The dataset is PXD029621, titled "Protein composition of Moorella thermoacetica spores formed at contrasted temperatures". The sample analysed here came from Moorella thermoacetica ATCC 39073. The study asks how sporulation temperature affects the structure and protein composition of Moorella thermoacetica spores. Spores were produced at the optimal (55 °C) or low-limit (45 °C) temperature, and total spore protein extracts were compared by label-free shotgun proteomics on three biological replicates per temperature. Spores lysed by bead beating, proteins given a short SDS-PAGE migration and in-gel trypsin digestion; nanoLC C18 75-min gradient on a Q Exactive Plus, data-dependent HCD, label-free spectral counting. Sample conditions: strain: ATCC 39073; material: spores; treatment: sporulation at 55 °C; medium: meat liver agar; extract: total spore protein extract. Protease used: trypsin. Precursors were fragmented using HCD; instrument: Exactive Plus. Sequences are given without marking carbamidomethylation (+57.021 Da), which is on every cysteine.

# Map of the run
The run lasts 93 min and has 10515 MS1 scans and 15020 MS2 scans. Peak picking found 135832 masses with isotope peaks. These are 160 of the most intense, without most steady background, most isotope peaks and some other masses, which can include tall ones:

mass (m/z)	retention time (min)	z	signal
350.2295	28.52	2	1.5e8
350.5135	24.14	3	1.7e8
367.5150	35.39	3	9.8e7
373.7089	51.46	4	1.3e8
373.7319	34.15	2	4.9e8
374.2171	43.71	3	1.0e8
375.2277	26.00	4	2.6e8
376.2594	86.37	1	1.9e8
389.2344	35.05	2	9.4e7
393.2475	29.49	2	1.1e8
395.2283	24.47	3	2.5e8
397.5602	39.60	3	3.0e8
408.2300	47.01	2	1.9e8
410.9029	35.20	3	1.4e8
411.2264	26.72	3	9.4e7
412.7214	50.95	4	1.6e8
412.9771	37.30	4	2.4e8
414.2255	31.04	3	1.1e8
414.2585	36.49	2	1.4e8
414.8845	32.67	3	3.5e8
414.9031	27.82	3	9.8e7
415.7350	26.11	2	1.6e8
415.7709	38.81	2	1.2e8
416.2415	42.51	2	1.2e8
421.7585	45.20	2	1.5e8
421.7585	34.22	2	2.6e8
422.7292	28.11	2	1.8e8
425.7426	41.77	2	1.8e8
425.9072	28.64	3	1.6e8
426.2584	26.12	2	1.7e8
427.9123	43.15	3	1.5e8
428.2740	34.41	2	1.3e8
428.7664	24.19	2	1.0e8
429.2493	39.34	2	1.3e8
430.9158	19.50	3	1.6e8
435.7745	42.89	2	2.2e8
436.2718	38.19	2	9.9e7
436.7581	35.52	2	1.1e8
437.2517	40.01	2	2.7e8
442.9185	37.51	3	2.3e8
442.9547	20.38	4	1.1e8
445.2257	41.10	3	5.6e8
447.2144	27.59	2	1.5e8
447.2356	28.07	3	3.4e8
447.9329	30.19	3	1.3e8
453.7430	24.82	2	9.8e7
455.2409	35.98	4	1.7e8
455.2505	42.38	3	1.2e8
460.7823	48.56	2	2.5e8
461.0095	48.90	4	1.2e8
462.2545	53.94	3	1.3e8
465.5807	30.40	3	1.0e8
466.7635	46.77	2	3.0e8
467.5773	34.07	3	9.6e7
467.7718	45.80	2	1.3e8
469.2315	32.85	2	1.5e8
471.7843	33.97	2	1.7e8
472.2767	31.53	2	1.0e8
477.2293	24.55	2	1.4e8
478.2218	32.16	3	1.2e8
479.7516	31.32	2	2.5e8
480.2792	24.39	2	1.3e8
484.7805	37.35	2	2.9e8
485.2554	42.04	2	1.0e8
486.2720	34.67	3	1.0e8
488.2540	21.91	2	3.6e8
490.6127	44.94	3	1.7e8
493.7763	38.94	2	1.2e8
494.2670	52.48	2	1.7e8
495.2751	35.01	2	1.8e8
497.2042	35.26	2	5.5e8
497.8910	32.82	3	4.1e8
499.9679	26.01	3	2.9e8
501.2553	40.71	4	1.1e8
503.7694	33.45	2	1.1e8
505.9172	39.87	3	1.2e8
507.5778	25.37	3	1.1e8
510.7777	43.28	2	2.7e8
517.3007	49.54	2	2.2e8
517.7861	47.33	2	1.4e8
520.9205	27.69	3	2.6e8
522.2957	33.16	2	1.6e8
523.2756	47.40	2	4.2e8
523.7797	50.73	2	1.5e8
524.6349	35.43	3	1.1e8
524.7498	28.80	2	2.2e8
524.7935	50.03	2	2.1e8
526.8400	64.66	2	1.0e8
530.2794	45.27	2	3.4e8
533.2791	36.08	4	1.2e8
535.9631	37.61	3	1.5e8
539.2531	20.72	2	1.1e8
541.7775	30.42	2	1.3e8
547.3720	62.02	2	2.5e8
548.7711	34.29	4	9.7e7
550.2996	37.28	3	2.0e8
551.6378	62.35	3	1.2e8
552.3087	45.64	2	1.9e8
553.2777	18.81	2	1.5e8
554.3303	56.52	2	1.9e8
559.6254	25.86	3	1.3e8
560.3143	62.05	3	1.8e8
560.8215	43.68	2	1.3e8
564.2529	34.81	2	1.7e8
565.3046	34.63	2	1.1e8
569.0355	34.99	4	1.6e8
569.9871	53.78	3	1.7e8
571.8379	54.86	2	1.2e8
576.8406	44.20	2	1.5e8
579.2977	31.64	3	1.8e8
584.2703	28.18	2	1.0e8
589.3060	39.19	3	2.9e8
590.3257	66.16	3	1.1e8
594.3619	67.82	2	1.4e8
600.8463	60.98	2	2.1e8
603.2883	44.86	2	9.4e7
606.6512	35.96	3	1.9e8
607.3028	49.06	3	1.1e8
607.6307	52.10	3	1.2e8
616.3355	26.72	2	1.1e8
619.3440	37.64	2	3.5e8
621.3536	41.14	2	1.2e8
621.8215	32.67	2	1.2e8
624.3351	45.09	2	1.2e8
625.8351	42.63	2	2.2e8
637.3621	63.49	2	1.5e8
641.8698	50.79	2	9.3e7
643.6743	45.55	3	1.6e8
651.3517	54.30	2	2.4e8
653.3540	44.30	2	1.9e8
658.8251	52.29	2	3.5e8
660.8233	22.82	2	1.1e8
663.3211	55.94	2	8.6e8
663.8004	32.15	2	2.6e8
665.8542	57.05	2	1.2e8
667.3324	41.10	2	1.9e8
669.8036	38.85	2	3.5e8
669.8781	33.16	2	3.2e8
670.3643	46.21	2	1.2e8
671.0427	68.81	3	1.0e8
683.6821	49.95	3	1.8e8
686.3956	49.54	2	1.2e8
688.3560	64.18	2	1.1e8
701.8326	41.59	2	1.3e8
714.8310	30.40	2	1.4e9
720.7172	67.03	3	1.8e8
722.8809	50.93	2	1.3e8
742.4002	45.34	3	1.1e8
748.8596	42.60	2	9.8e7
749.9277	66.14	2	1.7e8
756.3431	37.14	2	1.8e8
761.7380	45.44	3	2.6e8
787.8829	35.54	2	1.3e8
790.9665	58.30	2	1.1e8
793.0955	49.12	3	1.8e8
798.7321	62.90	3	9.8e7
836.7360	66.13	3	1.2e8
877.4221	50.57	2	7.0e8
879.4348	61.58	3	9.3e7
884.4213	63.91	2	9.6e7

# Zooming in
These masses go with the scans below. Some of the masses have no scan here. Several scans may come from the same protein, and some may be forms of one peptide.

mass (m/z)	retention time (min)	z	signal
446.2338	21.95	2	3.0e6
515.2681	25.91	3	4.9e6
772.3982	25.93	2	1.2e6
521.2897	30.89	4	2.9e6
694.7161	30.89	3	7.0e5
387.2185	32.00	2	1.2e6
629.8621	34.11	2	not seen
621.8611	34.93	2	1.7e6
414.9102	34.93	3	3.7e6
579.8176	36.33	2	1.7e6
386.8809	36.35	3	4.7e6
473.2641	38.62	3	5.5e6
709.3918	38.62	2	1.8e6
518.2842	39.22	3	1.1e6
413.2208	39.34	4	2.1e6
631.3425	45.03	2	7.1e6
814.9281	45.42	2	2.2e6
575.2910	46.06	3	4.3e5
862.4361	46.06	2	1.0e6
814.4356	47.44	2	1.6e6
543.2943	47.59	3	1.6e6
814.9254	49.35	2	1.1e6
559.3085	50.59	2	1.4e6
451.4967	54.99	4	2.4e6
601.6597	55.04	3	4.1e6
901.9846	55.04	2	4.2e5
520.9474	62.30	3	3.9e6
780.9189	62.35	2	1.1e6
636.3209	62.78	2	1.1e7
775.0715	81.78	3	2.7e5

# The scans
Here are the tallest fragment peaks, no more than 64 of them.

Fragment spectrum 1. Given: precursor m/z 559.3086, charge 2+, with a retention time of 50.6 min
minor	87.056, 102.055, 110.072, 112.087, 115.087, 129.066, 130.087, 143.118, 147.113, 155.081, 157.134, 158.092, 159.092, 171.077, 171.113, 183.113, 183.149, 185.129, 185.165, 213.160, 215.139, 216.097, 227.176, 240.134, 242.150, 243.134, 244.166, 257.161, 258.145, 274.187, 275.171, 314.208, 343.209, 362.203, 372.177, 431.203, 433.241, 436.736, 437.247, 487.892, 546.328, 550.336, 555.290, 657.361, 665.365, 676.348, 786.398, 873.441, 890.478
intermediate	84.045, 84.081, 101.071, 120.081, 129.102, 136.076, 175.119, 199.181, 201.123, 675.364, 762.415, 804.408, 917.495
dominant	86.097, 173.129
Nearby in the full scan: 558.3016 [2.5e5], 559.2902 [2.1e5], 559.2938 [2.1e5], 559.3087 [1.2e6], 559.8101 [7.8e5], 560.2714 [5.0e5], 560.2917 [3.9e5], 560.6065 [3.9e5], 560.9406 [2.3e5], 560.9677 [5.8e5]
Matched peaks: 86.097 is imm(L/I), 173.129 is a2, 129.102 is y1-H2O, 201.123 is b2, 101.071 is imm(Q), 199.181 is internal II-CO, 84.045 is imm(E-H2O), 84.081 is imm(K-NH3), 917.495 is y8, 804.408 is y7, 675.364 is y6, 362.203 is y3, 433.241 is y4, 215.139 is internal IE-CO, 243.134 is internal IE, 102.055 is imm(E), 227.176 is internal II, 147.113 is y1, 546.328 is y5, 372.177 is internal IEE, 130.087 is y1-NH3, 183.113 is b2-H2O, 157.134 is internal IA-CO, 258.145 is y2-NH3, 185.129 is internal IA, 275.171 is y2, 786.398 is y7-H2O, 257.161 is y2-H2O, 216.097 is internal SQ, 657.361 is y6-H2O, 314.208 is b3
Leading candidate: SIIEEIASQK
P(correct): 0.99

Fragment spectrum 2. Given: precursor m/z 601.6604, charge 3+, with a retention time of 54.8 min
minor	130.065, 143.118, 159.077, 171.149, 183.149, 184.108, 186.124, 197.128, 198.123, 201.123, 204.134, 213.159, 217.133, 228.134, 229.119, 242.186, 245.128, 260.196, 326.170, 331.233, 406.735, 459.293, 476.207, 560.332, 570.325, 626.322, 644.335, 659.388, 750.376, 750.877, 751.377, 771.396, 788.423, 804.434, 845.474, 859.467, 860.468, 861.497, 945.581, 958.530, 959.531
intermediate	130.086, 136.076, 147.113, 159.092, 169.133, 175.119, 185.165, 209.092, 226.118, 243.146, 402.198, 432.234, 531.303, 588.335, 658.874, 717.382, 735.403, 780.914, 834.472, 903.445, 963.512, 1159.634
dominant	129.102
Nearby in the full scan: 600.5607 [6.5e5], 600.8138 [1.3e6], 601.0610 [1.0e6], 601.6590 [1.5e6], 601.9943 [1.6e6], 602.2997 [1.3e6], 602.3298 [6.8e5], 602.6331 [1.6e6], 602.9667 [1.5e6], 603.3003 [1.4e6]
Matched peaks: 129.102 is y1-H2O, 963.512 is y8, 735.403 is y6, 834.472 is y7, 226.118 is b2-NH3, 402.198 is internal TGKD, 1159.634 is y10, 147.113 is y1, 588.335 is y5, 130.086 is y1-NH3, 243.146 is b2, 780.914 is y14(2+), 459.293 is y4, 626.322 is b6-H2O, 242.186 is y2-H2O, 331.233 is y3, 644.335 is b6, 260.196 is y2, 570.325 is y5-H2O, 326.170 is internal PVE
Leading candidate: NKTGKDPVEVFEQALK
P(correct): 0.99

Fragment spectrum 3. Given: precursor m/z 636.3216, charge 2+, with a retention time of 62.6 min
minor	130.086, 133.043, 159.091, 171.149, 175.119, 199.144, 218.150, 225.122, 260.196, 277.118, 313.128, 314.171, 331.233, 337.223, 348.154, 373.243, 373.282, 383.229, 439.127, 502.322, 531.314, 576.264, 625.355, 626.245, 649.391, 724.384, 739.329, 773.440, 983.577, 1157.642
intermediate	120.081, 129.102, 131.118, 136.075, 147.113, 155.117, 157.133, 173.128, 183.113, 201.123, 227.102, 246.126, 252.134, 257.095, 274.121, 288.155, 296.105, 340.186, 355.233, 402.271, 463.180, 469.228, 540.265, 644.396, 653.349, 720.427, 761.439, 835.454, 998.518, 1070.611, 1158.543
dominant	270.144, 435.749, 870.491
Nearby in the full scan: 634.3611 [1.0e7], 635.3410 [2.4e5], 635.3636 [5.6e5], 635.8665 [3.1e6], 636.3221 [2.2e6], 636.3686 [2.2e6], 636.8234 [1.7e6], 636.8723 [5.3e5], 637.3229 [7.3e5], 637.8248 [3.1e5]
Matched peaks: 998.518 is y8, 274.121 is b2, 835.454 is y7, 147.113 is y1, 136.075 is imm(Y), 129.102 is y1-H2O, 720.427 is y6, 246.126 is a2, 1158.543 is y9, 120.081 is imm(F), 463.180 is internal DAFE, 260.196 is y2, 130.086 is y1-NH3, 133.043 is imm(C(cam)), 649.391 is y5, 439.127 is internal CYD, 348.154 is internal AFE, 502.322 is y4, 373.282 is y3
Leading candidate: ICYDAFEIIK
P(correct): 0.99
Looks chimeric with: LSSLPELEALAK, charge 2, m/z 635.87; its peaks: 201.123 is b2, 218.150 is y2, 288.155 is b3, 331.233 is y3, 402.271 is y4, 531.314 is y5, 644.396 is y6, 773.440 is y7, 870.491 is y8, 983.577 is y9, 1070.611 is y10, 1157.642 is y11

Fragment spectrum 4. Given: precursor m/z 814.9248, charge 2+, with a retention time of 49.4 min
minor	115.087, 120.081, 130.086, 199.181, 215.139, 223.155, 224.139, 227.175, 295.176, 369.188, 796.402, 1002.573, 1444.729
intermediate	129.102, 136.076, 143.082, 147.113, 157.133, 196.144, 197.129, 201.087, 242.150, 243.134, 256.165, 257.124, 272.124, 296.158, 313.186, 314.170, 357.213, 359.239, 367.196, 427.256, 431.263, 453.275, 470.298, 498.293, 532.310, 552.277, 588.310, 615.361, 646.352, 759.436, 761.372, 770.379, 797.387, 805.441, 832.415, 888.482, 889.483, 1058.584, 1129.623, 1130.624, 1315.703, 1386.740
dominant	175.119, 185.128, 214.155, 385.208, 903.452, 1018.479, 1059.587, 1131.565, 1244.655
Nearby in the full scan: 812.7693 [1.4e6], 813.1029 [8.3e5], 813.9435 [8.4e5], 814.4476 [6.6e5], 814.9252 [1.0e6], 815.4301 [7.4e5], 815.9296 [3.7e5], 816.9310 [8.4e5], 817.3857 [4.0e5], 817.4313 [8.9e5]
Matched peaks: 1018.479 is y11, 385.208 is b4, 1131.565 is y12, 185.128 is b2, 1244.655 is y13, 903.452 is y10, 832.415 is y9, 314.170 is internal AEL, 498.293 is b5, 256.165 is b3, 201.087 is internal AE, 129.102 is y1-H2O, 272.124 is internal AAE, 157.133 is a2, 761.372 is y8, 646.352 is y7, 296.158 is internal AEL-H2O, 470.298 is a5, 357.213 is y4-NH3, 147.113 is y1, 243.134 is internal EL, 532.310 is y6, 143.082 is internal AA, 431.263 is y5, 427.256 is internal AELI, 367.196 is b4-H2O, 199.181 is internal LI-CO, 215.139 is internal EL-CO, 1444.729 is y15, 130.086 is y1-NH3, 115.087 is internal AA-CO, 227.175 is internal LI
Leading candidate: LAAELIDAAN(deam)NTGGAVK
P(correct): 0.95

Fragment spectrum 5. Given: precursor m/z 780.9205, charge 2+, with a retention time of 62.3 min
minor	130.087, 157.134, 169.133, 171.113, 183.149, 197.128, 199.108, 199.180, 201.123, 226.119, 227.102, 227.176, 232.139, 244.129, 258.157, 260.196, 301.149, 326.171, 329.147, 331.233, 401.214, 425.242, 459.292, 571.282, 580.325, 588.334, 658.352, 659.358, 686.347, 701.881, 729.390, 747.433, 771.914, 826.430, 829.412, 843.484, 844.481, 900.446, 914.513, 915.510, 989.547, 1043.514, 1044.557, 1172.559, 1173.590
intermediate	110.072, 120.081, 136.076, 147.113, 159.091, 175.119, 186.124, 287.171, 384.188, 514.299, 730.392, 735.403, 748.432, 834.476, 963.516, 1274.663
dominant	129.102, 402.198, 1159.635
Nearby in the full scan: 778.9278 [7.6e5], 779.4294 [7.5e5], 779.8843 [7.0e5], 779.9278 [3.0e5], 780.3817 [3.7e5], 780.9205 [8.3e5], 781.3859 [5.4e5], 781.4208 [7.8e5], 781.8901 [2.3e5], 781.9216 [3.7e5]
Against scan 2, the neutral mass is about 242.13 Da lighter. The peaks in common include that scan's y2, y3, y4, y5, y6, y7, y8 and y10. Moved by the same mass: that scan's b6 to 402.198 (b4 here).
Matched peaks: 129.102 is y1-H2O, 402.198 is b4, 1159.635 is y10, 1274.663 is y11, 186.124 is internal GK, 120.081 is imm(F), 287.171 is b3, 384.188 is b4-H2O, 963.516 is y8, 147.113 is y1, 735.403 is y6, 730.392 is y13(2+), 834.476 is y7, 130.087 is y1-NH3, 588.334 is y5, 169.133 is internal PV-CO, 326.171 is internal PVE, 244.129 is internal KD, 459.292 is y4, 260.196 is y2, 197.128 is internal PV, 826.430 is b8, 701.881 is y12(2+), 580.325 is y10(2+), 301.149 is internal GKD, 331.233 is y3, 771.914 is prec-H2O(2+), 425.242 is internal PVEV, 329.147 is internal EQA
Leading candidate: TGKDPVEVFEQALK
P(correct): 0.99

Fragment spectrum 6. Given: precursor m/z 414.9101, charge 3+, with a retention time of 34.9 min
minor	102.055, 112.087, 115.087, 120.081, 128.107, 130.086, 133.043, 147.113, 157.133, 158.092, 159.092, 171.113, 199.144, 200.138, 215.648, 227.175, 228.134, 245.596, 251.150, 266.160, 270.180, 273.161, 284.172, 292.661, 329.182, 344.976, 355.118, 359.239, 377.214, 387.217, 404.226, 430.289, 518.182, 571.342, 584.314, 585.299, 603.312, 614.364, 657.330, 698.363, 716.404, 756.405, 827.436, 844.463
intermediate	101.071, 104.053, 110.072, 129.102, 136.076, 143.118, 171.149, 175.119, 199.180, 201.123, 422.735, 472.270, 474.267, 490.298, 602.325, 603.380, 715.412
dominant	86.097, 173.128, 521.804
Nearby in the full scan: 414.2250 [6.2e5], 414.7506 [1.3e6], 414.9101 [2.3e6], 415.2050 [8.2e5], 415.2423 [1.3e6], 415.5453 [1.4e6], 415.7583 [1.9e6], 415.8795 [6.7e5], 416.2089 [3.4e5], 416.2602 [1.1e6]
Matched peaks: 173.128 is a2, 521.804 is y9(2+), 472.270 is y8(2+), 201.123 is b2, 175.119 is y1, 422.735 is y7(2+), 215.648 is y3(2+), 827.436 is y7-NH3, 102.055 is imm(E), 430.289 is y3, 270.180 is internal VVA, 273.161 is y4(2+), 844.463 is y7, 657.330 is y5-NH3, 571.342 is y10(2+), 387.217 is y6(2+), 158.092 is y1-NH3, 756.405 is y6-NH3, 112.087 is imm(R-NH3)
Leading candidate: TVVVAVEDRVR
P(correct): 0.99
Looks chimeric with: GGIILTTR, charge 2, m/z 415.76; its peaks: 228.134 is b3, 377.214 is y3, 490.298 is y4, 603.380 is y5

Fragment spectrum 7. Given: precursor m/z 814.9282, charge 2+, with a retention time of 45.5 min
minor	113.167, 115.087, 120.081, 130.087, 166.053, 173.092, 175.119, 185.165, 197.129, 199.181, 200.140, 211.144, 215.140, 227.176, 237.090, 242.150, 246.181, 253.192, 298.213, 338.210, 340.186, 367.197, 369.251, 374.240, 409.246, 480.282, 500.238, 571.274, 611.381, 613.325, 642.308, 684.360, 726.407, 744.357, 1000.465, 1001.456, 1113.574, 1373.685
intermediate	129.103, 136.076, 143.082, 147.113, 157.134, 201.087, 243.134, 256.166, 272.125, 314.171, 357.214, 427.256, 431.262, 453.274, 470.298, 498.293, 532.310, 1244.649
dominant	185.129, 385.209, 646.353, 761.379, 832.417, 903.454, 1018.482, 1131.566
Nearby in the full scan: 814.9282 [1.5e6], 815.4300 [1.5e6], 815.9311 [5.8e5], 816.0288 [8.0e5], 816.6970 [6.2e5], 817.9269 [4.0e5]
The same precursor as scan 4, but 4 min earlier. The peaks in common include that scan's y6, y7, y8, y9, y10, y11, y12 and y13.
Matched peaks: 1018.482 is y11, 385.209 is b4, 761.379 is y8, 1131.566 is y12, 646.353 is y7, 832.417 is y9, 903.454 is y10, 185.129 is b2, 498.293 is b5, 314.171 is internal AEL, 256.166 is b3, 201.087 is internal AE, 272.125 is internal AAE, 470.298 is a5, 1244.649 is y13, 532.310 is y6, 129.103 is y1-H2O, 357.214 is y4-NH3, 157.134 is a2, 431.262 is y5, 243.134 is internal EL, 427.256 is internal AELI, 147.113 is y1, 143.082 is internal AA, 227.176 is internal LI, 215.140 is internal EL-CO, 367.197 is b4-H2O, 374.240 is y4, 199.181 is internal LI-CO, 480.282 is b5-H2O, 1001.456 is y11-NH3, 130.087 is y1-NH3, 1000.465 is y11-H2O, 611.381 is b6, 744.357 is y8-NH3, 1373.685 is y14, 246.181 is y2, 173.092 is internal AE-CO, 115.087 is internal AA-CO, 726.407 is b7
Leading candidate: LAAELIDAAN(deam)NTGGAVK
P(correct): 0.95
Not ruled out: LAAELIDAANN(deam)TGGAVK (0.05)
Same sequence; the site is what is uncertain.

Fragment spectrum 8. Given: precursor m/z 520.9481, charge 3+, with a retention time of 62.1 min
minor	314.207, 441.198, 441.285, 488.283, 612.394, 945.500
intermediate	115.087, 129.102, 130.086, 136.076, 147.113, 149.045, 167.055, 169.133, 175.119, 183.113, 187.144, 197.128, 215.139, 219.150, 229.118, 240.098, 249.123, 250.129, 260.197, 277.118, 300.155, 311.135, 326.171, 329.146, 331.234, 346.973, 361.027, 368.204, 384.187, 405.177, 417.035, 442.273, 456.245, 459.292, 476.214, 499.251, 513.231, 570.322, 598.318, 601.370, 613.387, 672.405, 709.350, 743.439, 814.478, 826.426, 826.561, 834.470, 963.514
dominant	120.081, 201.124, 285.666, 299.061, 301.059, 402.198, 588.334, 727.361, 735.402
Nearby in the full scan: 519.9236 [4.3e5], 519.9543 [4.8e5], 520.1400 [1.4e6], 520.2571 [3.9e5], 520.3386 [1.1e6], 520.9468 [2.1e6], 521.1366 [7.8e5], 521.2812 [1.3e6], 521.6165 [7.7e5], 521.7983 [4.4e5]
Same neutral mass as scan 5, at another charge and at about the same time. Shared peaks include scan 5's y1, y2, y3, y4, y5, y6, y7 and y8.
Matched peaks: 120.081 is imm(F), 735.402 is y6, 285.666 is y5-H2O(2+), 727.361 is b7, 588.334 is y5, 402.198 is b4, 201.124 is internal VE-CO, 129.102 is y1-H2O, 499.251 is b5, 598.318 is b6, 834.470 is y7, 384.187 is b4-H2O, 147.113 is y1, 963.514 is y8, 229.118 is internal VE, 459.292 is y4, 331.234 is y3, 405.177 is internal FEQ, 476.214 is internal FEQA, 277.118 is internal FE, 130.086 is y1-NH3, 260.197 is y2, 169.133 is internal PV-CO, 311.135 is internal EQA-H2O, 570.322 is y5-H2O, 197.128 is internal PV, 329.146 is internal EQA, 326.171 is internal PVE, 709.350 is b7-H2O, 250.129 is b5(2+), 826.426 is b8, 368.204 is y6(2+), 249.123 is internal FE-CO, 441.198 is internal DPVE, 314.207 is y3-NH3, 945.500 is y8-H2O, 441.285 is y4-H2O
Leading candidate: TGKDPVEVFEQALK
P(correct): 0.99

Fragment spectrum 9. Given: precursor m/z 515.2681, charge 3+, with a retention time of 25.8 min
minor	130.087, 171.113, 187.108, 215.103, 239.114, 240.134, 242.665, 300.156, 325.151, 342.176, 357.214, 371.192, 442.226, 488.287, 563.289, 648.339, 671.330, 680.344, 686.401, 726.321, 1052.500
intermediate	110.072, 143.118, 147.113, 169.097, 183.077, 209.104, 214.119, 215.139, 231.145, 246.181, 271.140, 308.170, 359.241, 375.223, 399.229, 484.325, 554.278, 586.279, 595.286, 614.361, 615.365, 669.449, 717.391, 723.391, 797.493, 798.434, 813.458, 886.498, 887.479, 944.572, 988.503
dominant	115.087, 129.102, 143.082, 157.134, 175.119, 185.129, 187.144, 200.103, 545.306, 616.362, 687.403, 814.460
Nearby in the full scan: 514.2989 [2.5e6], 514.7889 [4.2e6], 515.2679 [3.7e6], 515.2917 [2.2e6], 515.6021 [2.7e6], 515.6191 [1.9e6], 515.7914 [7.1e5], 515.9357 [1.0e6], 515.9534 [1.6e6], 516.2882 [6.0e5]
Matched peaks: 157.134 is a2, 545.306 is y5, 175.119 is y1, 185.129 is b2, 110.072 is imm(H), 359.241 is y3, 308.170 is internal VAH, 717.391 is y7, 586.279 is y11-H2O(2+), 595.286 is y11(2+), 988.503 is y10-CH4SO, 671.330 is y13-H2O(2+), 1052.500 is y10, 680.344 is y13(2+), 563.289 is y11-CH4SO(2+), 300.156 is internal GEI, 371.192 is internal AGEI, 488.287 is y4, 648.339 is y13-CH4SO(2+)
Leading candidate: ALVAHTSM(ox)TAGEIAR
P(correct): 0.99
Looks chimeric with: AAAQAAGLEVK, charge 2, m/z 514.79; its peaks: 143.082 is b2, 147.113 is y1, 214.119 is b3, 246.181 is y2, 342.176 is b4, 375.223 is y3, 687.403 is y7, 886.498 is y9

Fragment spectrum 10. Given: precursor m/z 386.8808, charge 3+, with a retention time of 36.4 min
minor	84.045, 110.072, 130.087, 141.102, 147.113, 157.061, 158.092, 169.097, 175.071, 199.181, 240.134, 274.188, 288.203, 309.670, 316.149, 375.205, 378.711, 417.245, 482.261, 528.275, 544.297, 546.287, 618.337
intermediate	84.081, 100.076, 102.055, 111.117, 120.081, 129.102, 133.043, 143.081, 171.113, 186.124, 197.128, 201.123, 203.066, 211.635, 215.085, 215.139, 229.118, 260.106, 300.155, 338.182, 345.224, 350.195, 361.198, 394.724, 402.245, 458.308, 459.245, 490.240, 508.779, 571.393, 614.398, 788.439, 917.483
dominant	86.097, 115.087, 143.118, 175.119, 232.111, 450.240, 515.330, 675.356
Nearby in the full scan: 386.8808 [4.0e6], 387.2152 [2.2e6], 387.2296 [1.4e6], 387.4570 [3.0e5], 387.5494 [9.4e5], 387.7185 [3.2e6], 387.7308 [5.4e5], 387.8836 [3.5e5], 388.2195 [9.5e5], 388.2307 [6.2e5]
Matched peaks: 86.097 is imm(L/I), 115.087 is a2, 675.356 is y5, 175.119 is y1, 450.240 is y7-H2O(2+), 143.118 is internal AV-CO, 788.439 is y6, 229.118 is internal VE, 361.198 is y2, 394.724 is y6(2+), 201.123 is internal VE-CO, 143.081 is b2, 171.113 is internal AV, 84.081 is imm(K-NH3), 508.779 is y8(2+), 917.483 is y7, 490.240 is y3, 459.245 is y7(2+), 338.182 is y5(2+), 102.055 is imm(E), 186.124 is internal GK, 300.155 is internal AVE, 544.297 is y9(2+), 84.045 is imm(E-H2O), 618.337 is y4, 158.092 is y1-NH3, 309.670 is y4(2+)
Leading candidate: AAVELGKEWR
P(correct): 0.99

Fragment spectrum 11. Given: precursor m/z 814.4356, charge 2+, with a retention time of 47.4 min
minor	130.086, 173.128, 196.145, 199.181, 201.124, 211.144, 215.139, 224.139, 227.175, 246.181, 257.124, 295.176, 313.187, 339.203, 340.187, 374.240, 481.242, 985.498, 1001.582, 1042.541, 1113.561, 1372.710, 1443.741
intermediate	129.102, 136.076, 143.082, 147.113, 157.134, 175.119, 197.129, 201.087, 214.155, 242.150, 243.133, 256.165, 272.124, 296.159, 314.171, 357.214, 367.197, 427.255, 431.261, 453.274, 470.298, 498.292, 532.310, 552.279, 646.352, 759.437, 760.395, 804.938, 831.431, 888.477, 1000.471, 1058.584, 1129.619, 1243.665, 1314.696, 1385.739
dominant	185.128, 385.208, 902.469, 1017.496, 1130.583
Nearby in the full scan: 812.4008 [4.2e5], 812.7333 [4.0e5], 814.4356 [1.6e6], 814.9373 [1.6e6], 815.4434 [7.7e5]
Compared with scan 4, this peptide measures about 0.98 Da lighter. The peaks in common include that scan's b2, b3, b4, b5, y1, y5, y6 and y7. Moved by the same mass: that scan's y8 to 760.395, y9 to 831.431, y10 to 902.469, y11 to 1017.496, y12 to 1130.583.
Matched peaks: 1017.496 is y11, 385.208 is b4, 1130.583 is y12, 185.128 is b2, 902.469 is y10, 1243.665 is y13, 831.431 is y9, 498.292 is b5, 314.171 is internal AEL, 256.165 is b3, 201.087 is internal AE, 760.395 is y8, 272.124 is internal AAE, 470.298 is a5, 431.261 is y5, 357.214 is y4-NH3, 157.134 is a2, 129.102 is y1-H2O, 243.133 is internal EL, 147.113 is y1, 646.352 is y7, 296.159 is internal AEL-H2O, 427.255 is internal AELI, 532.310 is y6, 367.197 is b4-H2O, 143.082 is internal AA, 1000.471 is y11-NH3, 215.139 is internal EL-CO, 1113.561 is y12-NH3, 374.240 is y4, 227.175 is internal LI, 257.124 is internal AAN, 199.181 is internal LI-CO, 130.086 is y1-NH3, 1372.710 is y14, 246.181 is y2, 1443.741 is y15
Leading candidate: LAAELIDAANNTGGAVK
P(correct): 0.99
Looks chimeric with: QIAANAGLEGSVIVER, charge 2, m/z 813.94; its peaks: 175.119 is y1, 242.150 is b2, 313.187 is b3, 759.437 is y7, 888.477 is y8, 1058.584 is y10, 1129.619 is y11, 1314.696 is y13, 1385.739 is y14

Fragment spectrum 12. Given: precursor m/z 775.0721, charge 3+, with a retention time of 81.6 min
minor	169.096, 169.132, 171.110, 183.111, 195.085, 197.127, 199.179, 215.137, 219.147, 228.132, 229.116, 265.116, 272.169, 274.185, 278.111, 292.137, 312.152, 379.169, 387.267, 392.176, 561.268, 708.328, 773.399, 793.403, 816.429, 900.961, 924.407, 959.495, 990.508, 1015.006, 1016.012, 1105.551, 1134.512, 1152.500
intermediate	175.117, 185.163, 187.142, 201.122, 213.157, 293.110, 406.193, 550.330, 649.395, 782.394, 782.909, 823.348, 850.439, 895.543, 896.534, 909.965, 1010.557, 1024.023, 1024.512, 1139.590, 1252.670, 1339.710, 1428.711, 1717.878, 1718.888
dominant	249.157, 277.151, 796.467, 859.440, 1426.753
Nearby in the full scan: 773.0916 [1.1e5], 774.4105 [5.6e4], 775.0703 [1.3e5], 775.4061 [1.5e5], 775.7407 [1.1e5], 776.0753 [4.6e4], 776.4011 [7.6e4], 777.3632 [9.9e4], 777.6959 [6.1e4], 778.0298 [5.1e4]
Matched peaks: 249.157 is a2, 859.440 is y15(2+), 277.151 is b2, 796.467 is y6, 1426.753 is y12, 550.330 is y4, 175.117 is y1, 406.193 is b3, 909.965 is y16(2+), 293.110 is internal YE, 1339.710 is y11, 649.395 is y5, 1010.557 is y8, 1139.590 is y9, 201.122 is internal VT, 782.394 is y13(2+), 850.439 is y15-H2O(2+), 895.543 is y7, 1718.888 is y15 M+1, 185.163 is internal LV-CO, 1024.023 is y18(2+), 1252.670 is y10, 213.157 is internal LV, 1717.878 is y15, 292.137 is internal PGH, 1105.551 is y19(2+), 959.495 is y17(2+), 773.399 is y13-H2O(2+), 183.111 is internal VT-H2O, 1015.006 is y18-H2O(2+), 379.169 is internal PGHS, 387.267 is y3, 229.116 is internal EV, 392.176 is internal YEV, 274.185 is y2, 900.961 is y16-H2O(2+), 195.085 is internal GH, 265.116 is internal YE-CO
Leading candidate: IYEVTPGHSSLEDVFVYLVR
P(correct): 0.99

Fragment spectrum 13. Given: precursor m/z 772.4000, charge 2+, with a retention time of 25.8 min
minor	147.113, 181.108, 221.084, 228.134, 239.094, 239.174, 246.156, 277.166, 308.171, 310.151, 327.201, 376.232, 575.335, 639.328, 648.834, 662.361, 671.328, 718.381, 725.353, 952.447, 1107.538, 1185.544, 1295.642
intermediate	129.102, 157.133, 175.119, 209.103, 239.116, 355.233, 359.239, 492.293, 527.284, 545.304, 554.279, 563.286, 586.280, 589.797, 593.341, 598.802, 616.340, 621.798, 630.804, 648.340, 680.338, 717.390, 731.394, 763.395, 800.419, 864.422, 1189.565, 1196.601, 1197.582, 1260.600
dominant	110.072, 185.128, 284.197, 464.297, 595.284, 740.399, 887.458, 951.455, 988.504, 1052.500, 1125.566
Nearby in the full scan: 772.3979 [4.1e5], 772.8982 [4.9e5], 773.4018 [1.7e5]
The same neutral mass as scan 9, at another charge and at about the same time. Shared peaks include scan 9's b2, y1, y3, y5, y7, y10, y11(2+) and y13(2+).
Matched peaks: 740.399 is prec-CH4SO(2+), 988.504 is y10-CH4SO, 185.128 is b2, 595.284 is y11(2+), 284.197 is b3, 887.458 is y9-CH4SO, 1052.500 is y10, 110.072 is imm(H), 1125.566 is y11-CH4SO, 951.455 is y9, 464.297 is a5, 175.119 is y1, 630.804 is y12(2+), 492.293 is b5, 763.395 is prec-H2O(2+), 209.103 is internal AH, 157.133 is a2, 586.280 is y11-H2O(2+), 1189.565 is y11, 680.338 is y13(2+), 563.286 is y11-CH4SO(2+), 1196.601 is y12-CH4SO, 621.798 is y12-H2O(2+), 593.341 is b6, 1260.600 is y12, 717.390 is y7, 598.802 is y12-CH4SO(2+), 545.304 is y5, 616.340 is y6, 359.239 is y3, 648.340 is y13-CH4SO(2+), 239.116 is internal HT, 355.233 is b4, 864.422 is y8, 671.328 is y13-H2O(2+), 246.156 is y2, 181.108 is internal AH-CO, 308.171 is internal VAH, 310.151 is internal AHT, 662.361 is b7-H2O, 575.335 is b6-H2O
Leading candidate: ALVAHTSM(ox)TAGEIAR
P(correct): 0.99

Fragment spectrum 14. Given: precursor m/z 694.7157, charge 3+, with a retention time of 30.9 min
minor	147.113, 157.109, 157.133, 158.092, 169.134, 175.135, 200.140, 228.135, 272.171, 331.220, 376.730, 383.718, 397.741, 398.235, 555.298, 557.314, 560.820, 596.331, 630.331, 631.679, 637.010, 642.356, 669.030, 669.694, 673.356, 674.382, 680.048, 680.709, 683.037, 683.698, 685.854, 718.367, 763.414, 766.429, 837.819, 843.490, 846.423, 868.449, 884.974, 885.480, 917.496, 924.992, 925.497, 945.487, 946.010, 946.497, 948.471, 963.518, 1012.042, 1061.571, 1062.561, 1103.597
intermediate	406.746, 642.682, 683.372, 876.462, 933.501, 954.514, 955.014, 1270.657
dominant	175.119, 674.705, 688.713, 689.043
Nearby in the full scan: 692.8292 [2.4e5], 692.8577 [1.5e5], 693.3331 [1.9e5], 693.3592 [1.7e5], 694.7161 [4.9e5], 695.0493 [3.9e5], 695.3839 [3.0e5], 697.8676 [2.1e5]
Matched peaks: 689.043 is prec-NH3(3+), 175.119 is y1, 688.713 is prec-H2O(3+), 955.014 is y17-NH3(2+), 642.682 is y17(3+), 954.514 is b17(2+), 406.746 is y6(2+), 876.462 is b16(2+), 1270.657 is b12, 963.518 is y17(2+), 157.109 is y1-H2O, 945.487 is b9, 946.010 is b17-NH3(2+), 200.140 is internal QV-CO, 846.423 is b8, 763.414 is b14(2+), 885.480 is y15(2+), 398.235 is y6-NH3(2+), 158.092 is y1-NH3, 555.298 is b6, 331.220 is y2, 917.496 is a9, 397.741 is y6-H2O(2+), 718.367 is b7, 228.135 is internal QV, 557.314 is y4, 674.382 is y11-NH3(2+), 560.820 is y9-NH3(2+)
Leading candidate: RVGGANYQVPVEVRPERR
P(correct): 0.99

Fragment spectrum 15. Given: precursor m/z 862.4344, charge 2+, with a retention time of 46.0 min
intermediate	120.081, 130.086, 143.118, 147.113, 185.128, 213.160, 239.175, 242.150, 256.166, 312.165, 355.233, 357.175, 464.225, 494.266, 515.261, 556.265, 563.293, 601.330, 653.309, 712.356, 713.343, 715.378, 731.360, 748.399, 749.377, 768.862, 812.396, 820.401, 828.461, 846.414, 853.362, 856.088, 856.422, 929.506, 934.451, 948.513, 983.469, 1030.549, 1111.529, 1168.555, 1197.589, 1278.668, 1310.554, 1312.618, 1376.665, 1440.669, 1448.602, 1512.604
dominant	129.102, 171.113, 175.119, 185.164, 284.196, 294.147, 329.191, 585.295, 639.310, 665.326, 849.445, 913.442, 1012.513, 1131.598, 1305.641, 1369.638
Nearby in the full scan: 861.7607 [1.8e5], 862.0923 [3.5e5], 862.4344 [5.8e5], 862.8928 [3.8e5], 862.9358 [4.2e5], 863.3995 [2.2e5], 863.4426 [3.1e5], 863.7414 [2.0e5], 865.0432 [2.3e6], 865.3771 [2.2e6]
Matched peaks: 913.442 is y8, 284.196 is b3, 171.113 is b2, 129.102 is y1-H2O, 1369.638 is y13, 294.147 is y2, 849.445 is y8-CH4SO, 1012.513 is y9, 665.326 is y6, 1305.641 is y13-CH4SO, 812.396 is y7, 601.330 is y6-CH4SO, 143.118 is a2, 147.113 is y1, 1197.589 is y11, 948.513 is y9-CH4SO, 748.399 is y7-CH4SO, 1440.669 is y14, 120.081 is imm(F), 1312.618 is y12, 712.356 is b8, 130.086 is y1-NH3, 494.266 is y4, 357.175 is internal LAGD, 355.233 is b4, 256.166 is internal ALA, 242.150 is internal LAG
Leading candidate: VALAGDGQVTFGNTVM(ox)K
P(correct): 0.99

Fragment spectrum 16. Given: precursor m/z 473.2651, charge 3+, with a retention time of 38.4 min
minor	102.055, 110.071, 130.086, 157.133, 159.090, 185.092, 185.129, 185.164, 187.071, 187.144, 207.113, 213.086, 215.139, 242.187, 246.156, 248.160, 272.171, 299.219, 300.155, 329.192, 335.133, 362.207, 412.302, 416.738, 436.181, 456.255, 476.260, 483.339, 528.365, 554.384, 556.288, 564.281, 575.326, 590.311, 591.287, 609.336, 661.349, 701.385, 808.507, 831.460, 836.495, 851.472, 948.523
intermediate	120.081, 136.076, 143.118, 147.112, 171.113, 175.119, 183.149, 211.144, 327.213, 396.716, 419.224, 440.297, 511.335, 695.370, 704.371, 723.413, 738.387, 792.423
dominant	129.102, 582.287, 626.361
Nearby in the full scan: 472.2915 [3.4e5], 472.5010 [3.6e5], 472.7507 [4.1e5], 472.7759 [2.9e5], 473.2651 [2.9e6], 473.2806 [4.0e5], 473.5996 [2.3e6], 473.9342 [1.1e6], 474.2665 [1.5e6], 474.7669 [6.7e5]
Matched peaks: 626.361 is b6, 129.102 is y1-H2O, 582.287 is y5, 136.076 is imm(Y), 183.149 is internal PL-CO, 143.118 is internal AV-CO, 440.297 is b4, 419.224 is y4, 511.335 is b5, 695.370 is y6, 396.716 is y7(2+), 792.423 is y7, 211.144 is internal PL, 171.113 is internal AV, 327.213 is b3, 147.112 is y1, 723.413 is b7, 248.160 is y2, 483.339 is a5, 157.133 is internal LA-CO, 187.071 is internal AD, 185.092 is internal DP-CO, 412.302 is a4, 130.086 is y1-NH3, 836.495 is b8, 300.155 is internal LAD, 185.129 is internal LA, 609.336 is b6-NH3, 436.181 is internal YGNT, 335.133 is internal YGN, 564.281 is y5-H2O, 213.086 is internal DP, 299.219 is a3, 808.507 is a8
Leading candidate: RAVLADPLYGNTK
P(correct): 0.99

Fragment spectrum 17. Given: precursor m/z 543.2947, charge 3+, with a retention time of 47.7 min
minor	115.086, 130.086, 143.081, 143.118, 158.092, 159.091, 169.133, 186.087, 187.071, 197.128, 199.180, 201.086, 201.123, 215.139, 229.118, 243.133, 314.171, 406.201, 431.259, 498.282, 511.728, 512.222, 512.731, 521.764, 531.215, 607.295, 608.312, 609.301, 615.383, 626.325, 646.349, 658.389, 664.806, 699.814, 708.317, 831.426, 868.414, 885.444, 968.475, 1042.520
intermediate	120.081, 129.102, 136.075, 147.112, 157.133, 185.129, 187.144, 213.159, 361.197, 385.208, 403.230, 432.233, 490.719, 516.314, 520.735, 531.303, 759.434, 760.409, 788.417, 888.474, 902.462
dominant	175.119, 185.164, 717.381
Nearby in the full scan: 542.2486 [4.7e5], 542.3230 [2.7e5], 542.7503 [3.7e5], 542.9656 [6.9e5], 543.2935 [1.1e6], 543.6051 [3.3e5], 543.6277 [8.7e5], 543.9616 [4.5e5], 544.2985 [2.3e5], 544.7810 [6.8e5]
Same neutral mass as scan 11, in a different charge state and at about the same time. Recurring here: that scan's b2, b4, y1, y5, y7, y9 and y10.
Matched peaks: 129.102 is y1-H2O, 157.133 is a2, 185.129 is b2, 902.462 is y10, 147.112 is y1, 385.208 is b4, 130.086 is y1-NH3, 431.259 is y5, 885.444 is y10-NH3, 646.349 is y7, 831.426 is y9
Leading candidate: LAAELIDAANNTGGAVK
P(correct): 0.90

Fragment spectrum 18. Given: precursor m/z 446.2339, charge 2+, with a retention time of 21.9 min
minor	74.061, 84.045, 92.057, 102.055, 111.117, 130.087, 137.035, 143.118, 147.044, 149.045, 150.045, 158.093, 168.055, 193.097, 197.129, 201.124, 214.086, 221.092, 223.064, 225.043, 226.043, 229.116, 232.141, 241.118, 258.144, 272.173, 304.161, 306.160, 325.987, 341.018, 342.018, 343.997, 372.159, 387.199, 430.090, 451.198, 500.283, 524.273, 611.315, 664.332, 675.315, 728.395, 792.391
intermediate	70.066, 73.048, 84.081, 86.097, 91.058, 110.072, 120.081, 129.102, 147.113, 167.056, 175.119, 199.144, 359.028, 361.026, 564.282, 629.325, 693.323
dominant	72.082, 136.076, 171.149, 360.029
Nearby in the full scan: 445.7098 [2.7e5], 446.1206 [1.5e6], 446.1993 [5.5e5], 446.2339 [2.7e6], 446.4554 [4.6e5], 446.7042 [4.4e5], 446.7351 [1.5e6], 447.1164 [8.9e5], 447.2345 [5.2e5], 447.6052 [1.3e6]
Matched peaks: 72.082 is imm(V), 171.149 is a2, 629.325 is y5-CH4SO, 693.323 is y5, 199.144 is b2, 86.097 is imm(L/I), 175.119 is y1, 564.282 is y4, 500.283 is y4-CH4SO, 792.391 is y6, 728.395 is y6-CH4SO, 451.198 is y3, 84.045 is imm(E-H2O), 102.055 is imm(E), 304.161 is y2, 675.315 is y5-H2O, 387.199 is y3-CH4SO, 158.093 is y1-NH3
Leading candidate: VVEIM(ox)ER
P(correct): 0.99

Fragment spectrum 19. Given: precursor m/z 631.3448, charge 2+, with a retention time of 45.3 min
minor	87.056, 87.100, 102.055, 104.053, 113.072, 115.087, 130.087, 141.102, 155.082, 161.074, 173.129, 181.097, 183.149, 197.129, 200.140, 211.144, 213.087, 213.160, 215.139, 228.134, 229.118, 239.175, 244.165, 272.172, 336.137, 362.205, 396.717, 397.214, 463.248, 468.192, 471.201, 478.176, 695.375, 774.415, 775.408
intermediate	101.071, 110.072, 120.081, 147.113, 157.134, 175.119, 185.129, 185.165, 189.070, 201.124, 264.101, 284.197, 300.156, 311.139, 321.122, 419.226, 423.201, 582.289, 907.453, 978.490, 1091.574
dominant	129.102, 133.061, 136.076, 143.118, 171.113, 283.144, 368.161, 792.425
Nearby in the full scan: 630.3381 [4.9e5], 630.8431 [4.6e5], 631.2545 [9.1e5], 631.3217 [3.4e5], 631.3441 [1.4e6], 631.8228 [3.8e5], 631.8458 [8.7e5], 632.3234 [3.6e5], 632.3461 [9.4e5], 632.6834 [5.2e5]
Against scan 16, the neutral mass is about 156.10 Da lighter. Shared peaks include scan 16's y1, y4, y5, y6, y7 and y7(2+). Moved by the same mass: that scan's b3 to 171.113 (b2 here), b4 to 284.197 (b3 here).
Matched peaks: 792.425 is y7, 143.118 is a2, 171.113 is b2, 136.076 is imm(Y), 129.102 is y1-H2O, 284.197 is b3, 582.289 is y5, 300.156 is internal LAD, 978.490 is y9, 907.453 is y8, 419.226 is y4, 147.113 is y1, 1091.574 is y10, 130.087 is y1-NH3, 396.717 is y7(2+), 87.056 is imm(N), 695.375 is y6, 774.415 is y7-H2O, 362.205 is y3
Leading candidate: AVLADPLYGNTK
P(correct): 0.99

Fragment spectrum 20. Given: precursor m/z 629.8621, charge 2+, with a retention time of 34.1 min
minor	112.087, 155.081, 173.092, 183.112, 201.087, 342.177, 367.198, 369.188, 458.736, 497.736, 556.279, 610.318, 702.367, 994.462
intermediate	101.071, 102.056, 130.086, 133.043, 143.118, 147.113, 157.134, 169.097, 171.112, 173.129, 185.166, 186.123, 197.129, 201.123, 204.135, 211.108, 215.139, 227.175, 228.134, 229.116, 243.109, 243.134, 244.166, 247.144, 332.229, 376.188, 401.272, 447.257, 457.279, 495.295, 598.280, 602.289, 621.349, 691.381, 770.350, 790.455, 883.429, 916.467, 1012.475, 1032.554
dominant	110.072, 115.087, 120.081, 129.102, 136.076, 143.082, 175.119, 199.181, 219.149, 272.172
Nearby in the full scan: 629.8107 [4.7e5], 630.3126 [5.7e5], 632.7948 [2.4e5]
Matched peaks: 129.102 is y1-H2O, 199.181 is a2, 147.113 is y1, 101.071 is imm(Q), 130.086 is y1-NH3, 691.381 is y6, 1032.554 is y9, 790.455 is y7, 227.175 is b2, 447.257 is y4, 621.349 is prec-NH3(2+), 332.229 is y3
Leading candidate: LINQVMLDGKK
P(correct): 0.90

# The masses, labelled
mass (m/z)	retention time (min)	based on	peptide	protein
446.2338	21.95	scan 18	VVEIM(ox)ER	rpsQ
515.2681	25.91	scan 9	ALVAHTSM(ox)TAGEIAR	hslV
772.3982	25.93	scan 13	ALVAHTSM(ox)TAGEIAR	hslV
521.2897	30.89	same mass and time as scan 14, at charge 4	RVGGANYQVPVEVRPERR	rpsG
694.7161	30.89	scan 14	RVGGANYQVPVEVRPERR	rpsG
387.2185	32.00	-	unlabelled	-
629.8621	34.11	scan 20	LINQVMLDGKK	rpsG
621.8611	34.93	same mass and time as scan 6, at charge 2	TVVVAVEDRVR	rpsQ
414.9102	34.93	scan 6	TVVVAVEDRVR	rpsQ
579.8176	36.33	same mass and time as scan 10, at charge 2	AAVELGKEWR	hslV
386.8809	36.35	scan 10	AAVELGKEWR	hslV
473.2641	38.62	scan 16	RAVLADPLYGNTK	rpsG
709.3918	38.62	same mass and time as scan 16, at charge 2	RAVLADPLYGNTK	rpsG
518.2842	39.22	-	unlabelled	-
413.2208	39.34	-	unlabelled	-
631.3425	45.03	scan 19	AVLADPLYGNTK	rpsG
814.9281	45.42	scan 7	LAAELIDAAN(deam)NTGGAVK (site uncertain)	rpsG
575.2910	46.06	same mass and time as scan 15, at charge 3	VALAGDGQVTFGNTVM(ox)K	hslV
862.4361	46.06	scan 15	VALAGDGQVTFGNTVM(ox)K	hslV
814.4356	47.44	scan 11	LAAELIDAANNTGGAVK	rpsG
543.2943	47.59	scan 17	LAAELIDAANNTGGAVK	rpsG
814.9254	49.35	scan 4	LAAELIDAAN(deam)NTGGAVK	rpsG
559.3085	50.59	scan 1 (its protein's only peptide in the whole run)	SIIEEIASQK	Transposase (A0AAC9MV95) (rests on one peptide)
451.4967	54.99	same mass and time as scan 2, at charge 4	NKTGKDPVEVFEQALK	rpsG
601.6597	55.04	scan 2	NKTGKDPVEVFEQALK	rpsG
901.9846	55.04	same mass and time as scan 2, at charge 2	NKTGKDPVEVFEQALK	rpsG
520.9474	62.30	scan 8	TGKDPVEVFEQALK	rpsG
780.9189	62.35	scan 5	TGKDPVEVFEQALK	rpsG
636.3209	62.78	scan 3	ICYDAFEIIK	rpsG
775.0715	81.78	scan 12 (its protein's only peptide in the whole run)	IYEVTPGHSSLEDVFVYLVR	ABC transporter related protein (Q2RJW4) (rests on one peptide)

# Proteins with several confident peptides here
- Scans 2, 3, 4, 5, 7, 8, 11, 14, 16, 17, 19 and 20: 8 peptides of Small ribosomal subunit protein uS7 (rpsG, Q2RFP3). These scans cover residues 10-22, 26-36, 42-67, 79-96 and 120-136 of its 156 residues.
- Scans 6 and 18: 2 peptides of Small ribosomal subunit protein uS17 (rpsQ, Q2RFQ6). These scans cover residues 21-31 and 76-82 of its 84 residues.
- Scans 9, 10, 13 and 15: 3 peptides of ATP-dependent protease subunit HslV (hslV, Q2RJP6). These scans cover residues 15-31, 77-86 and 138-152 of its 174 residues.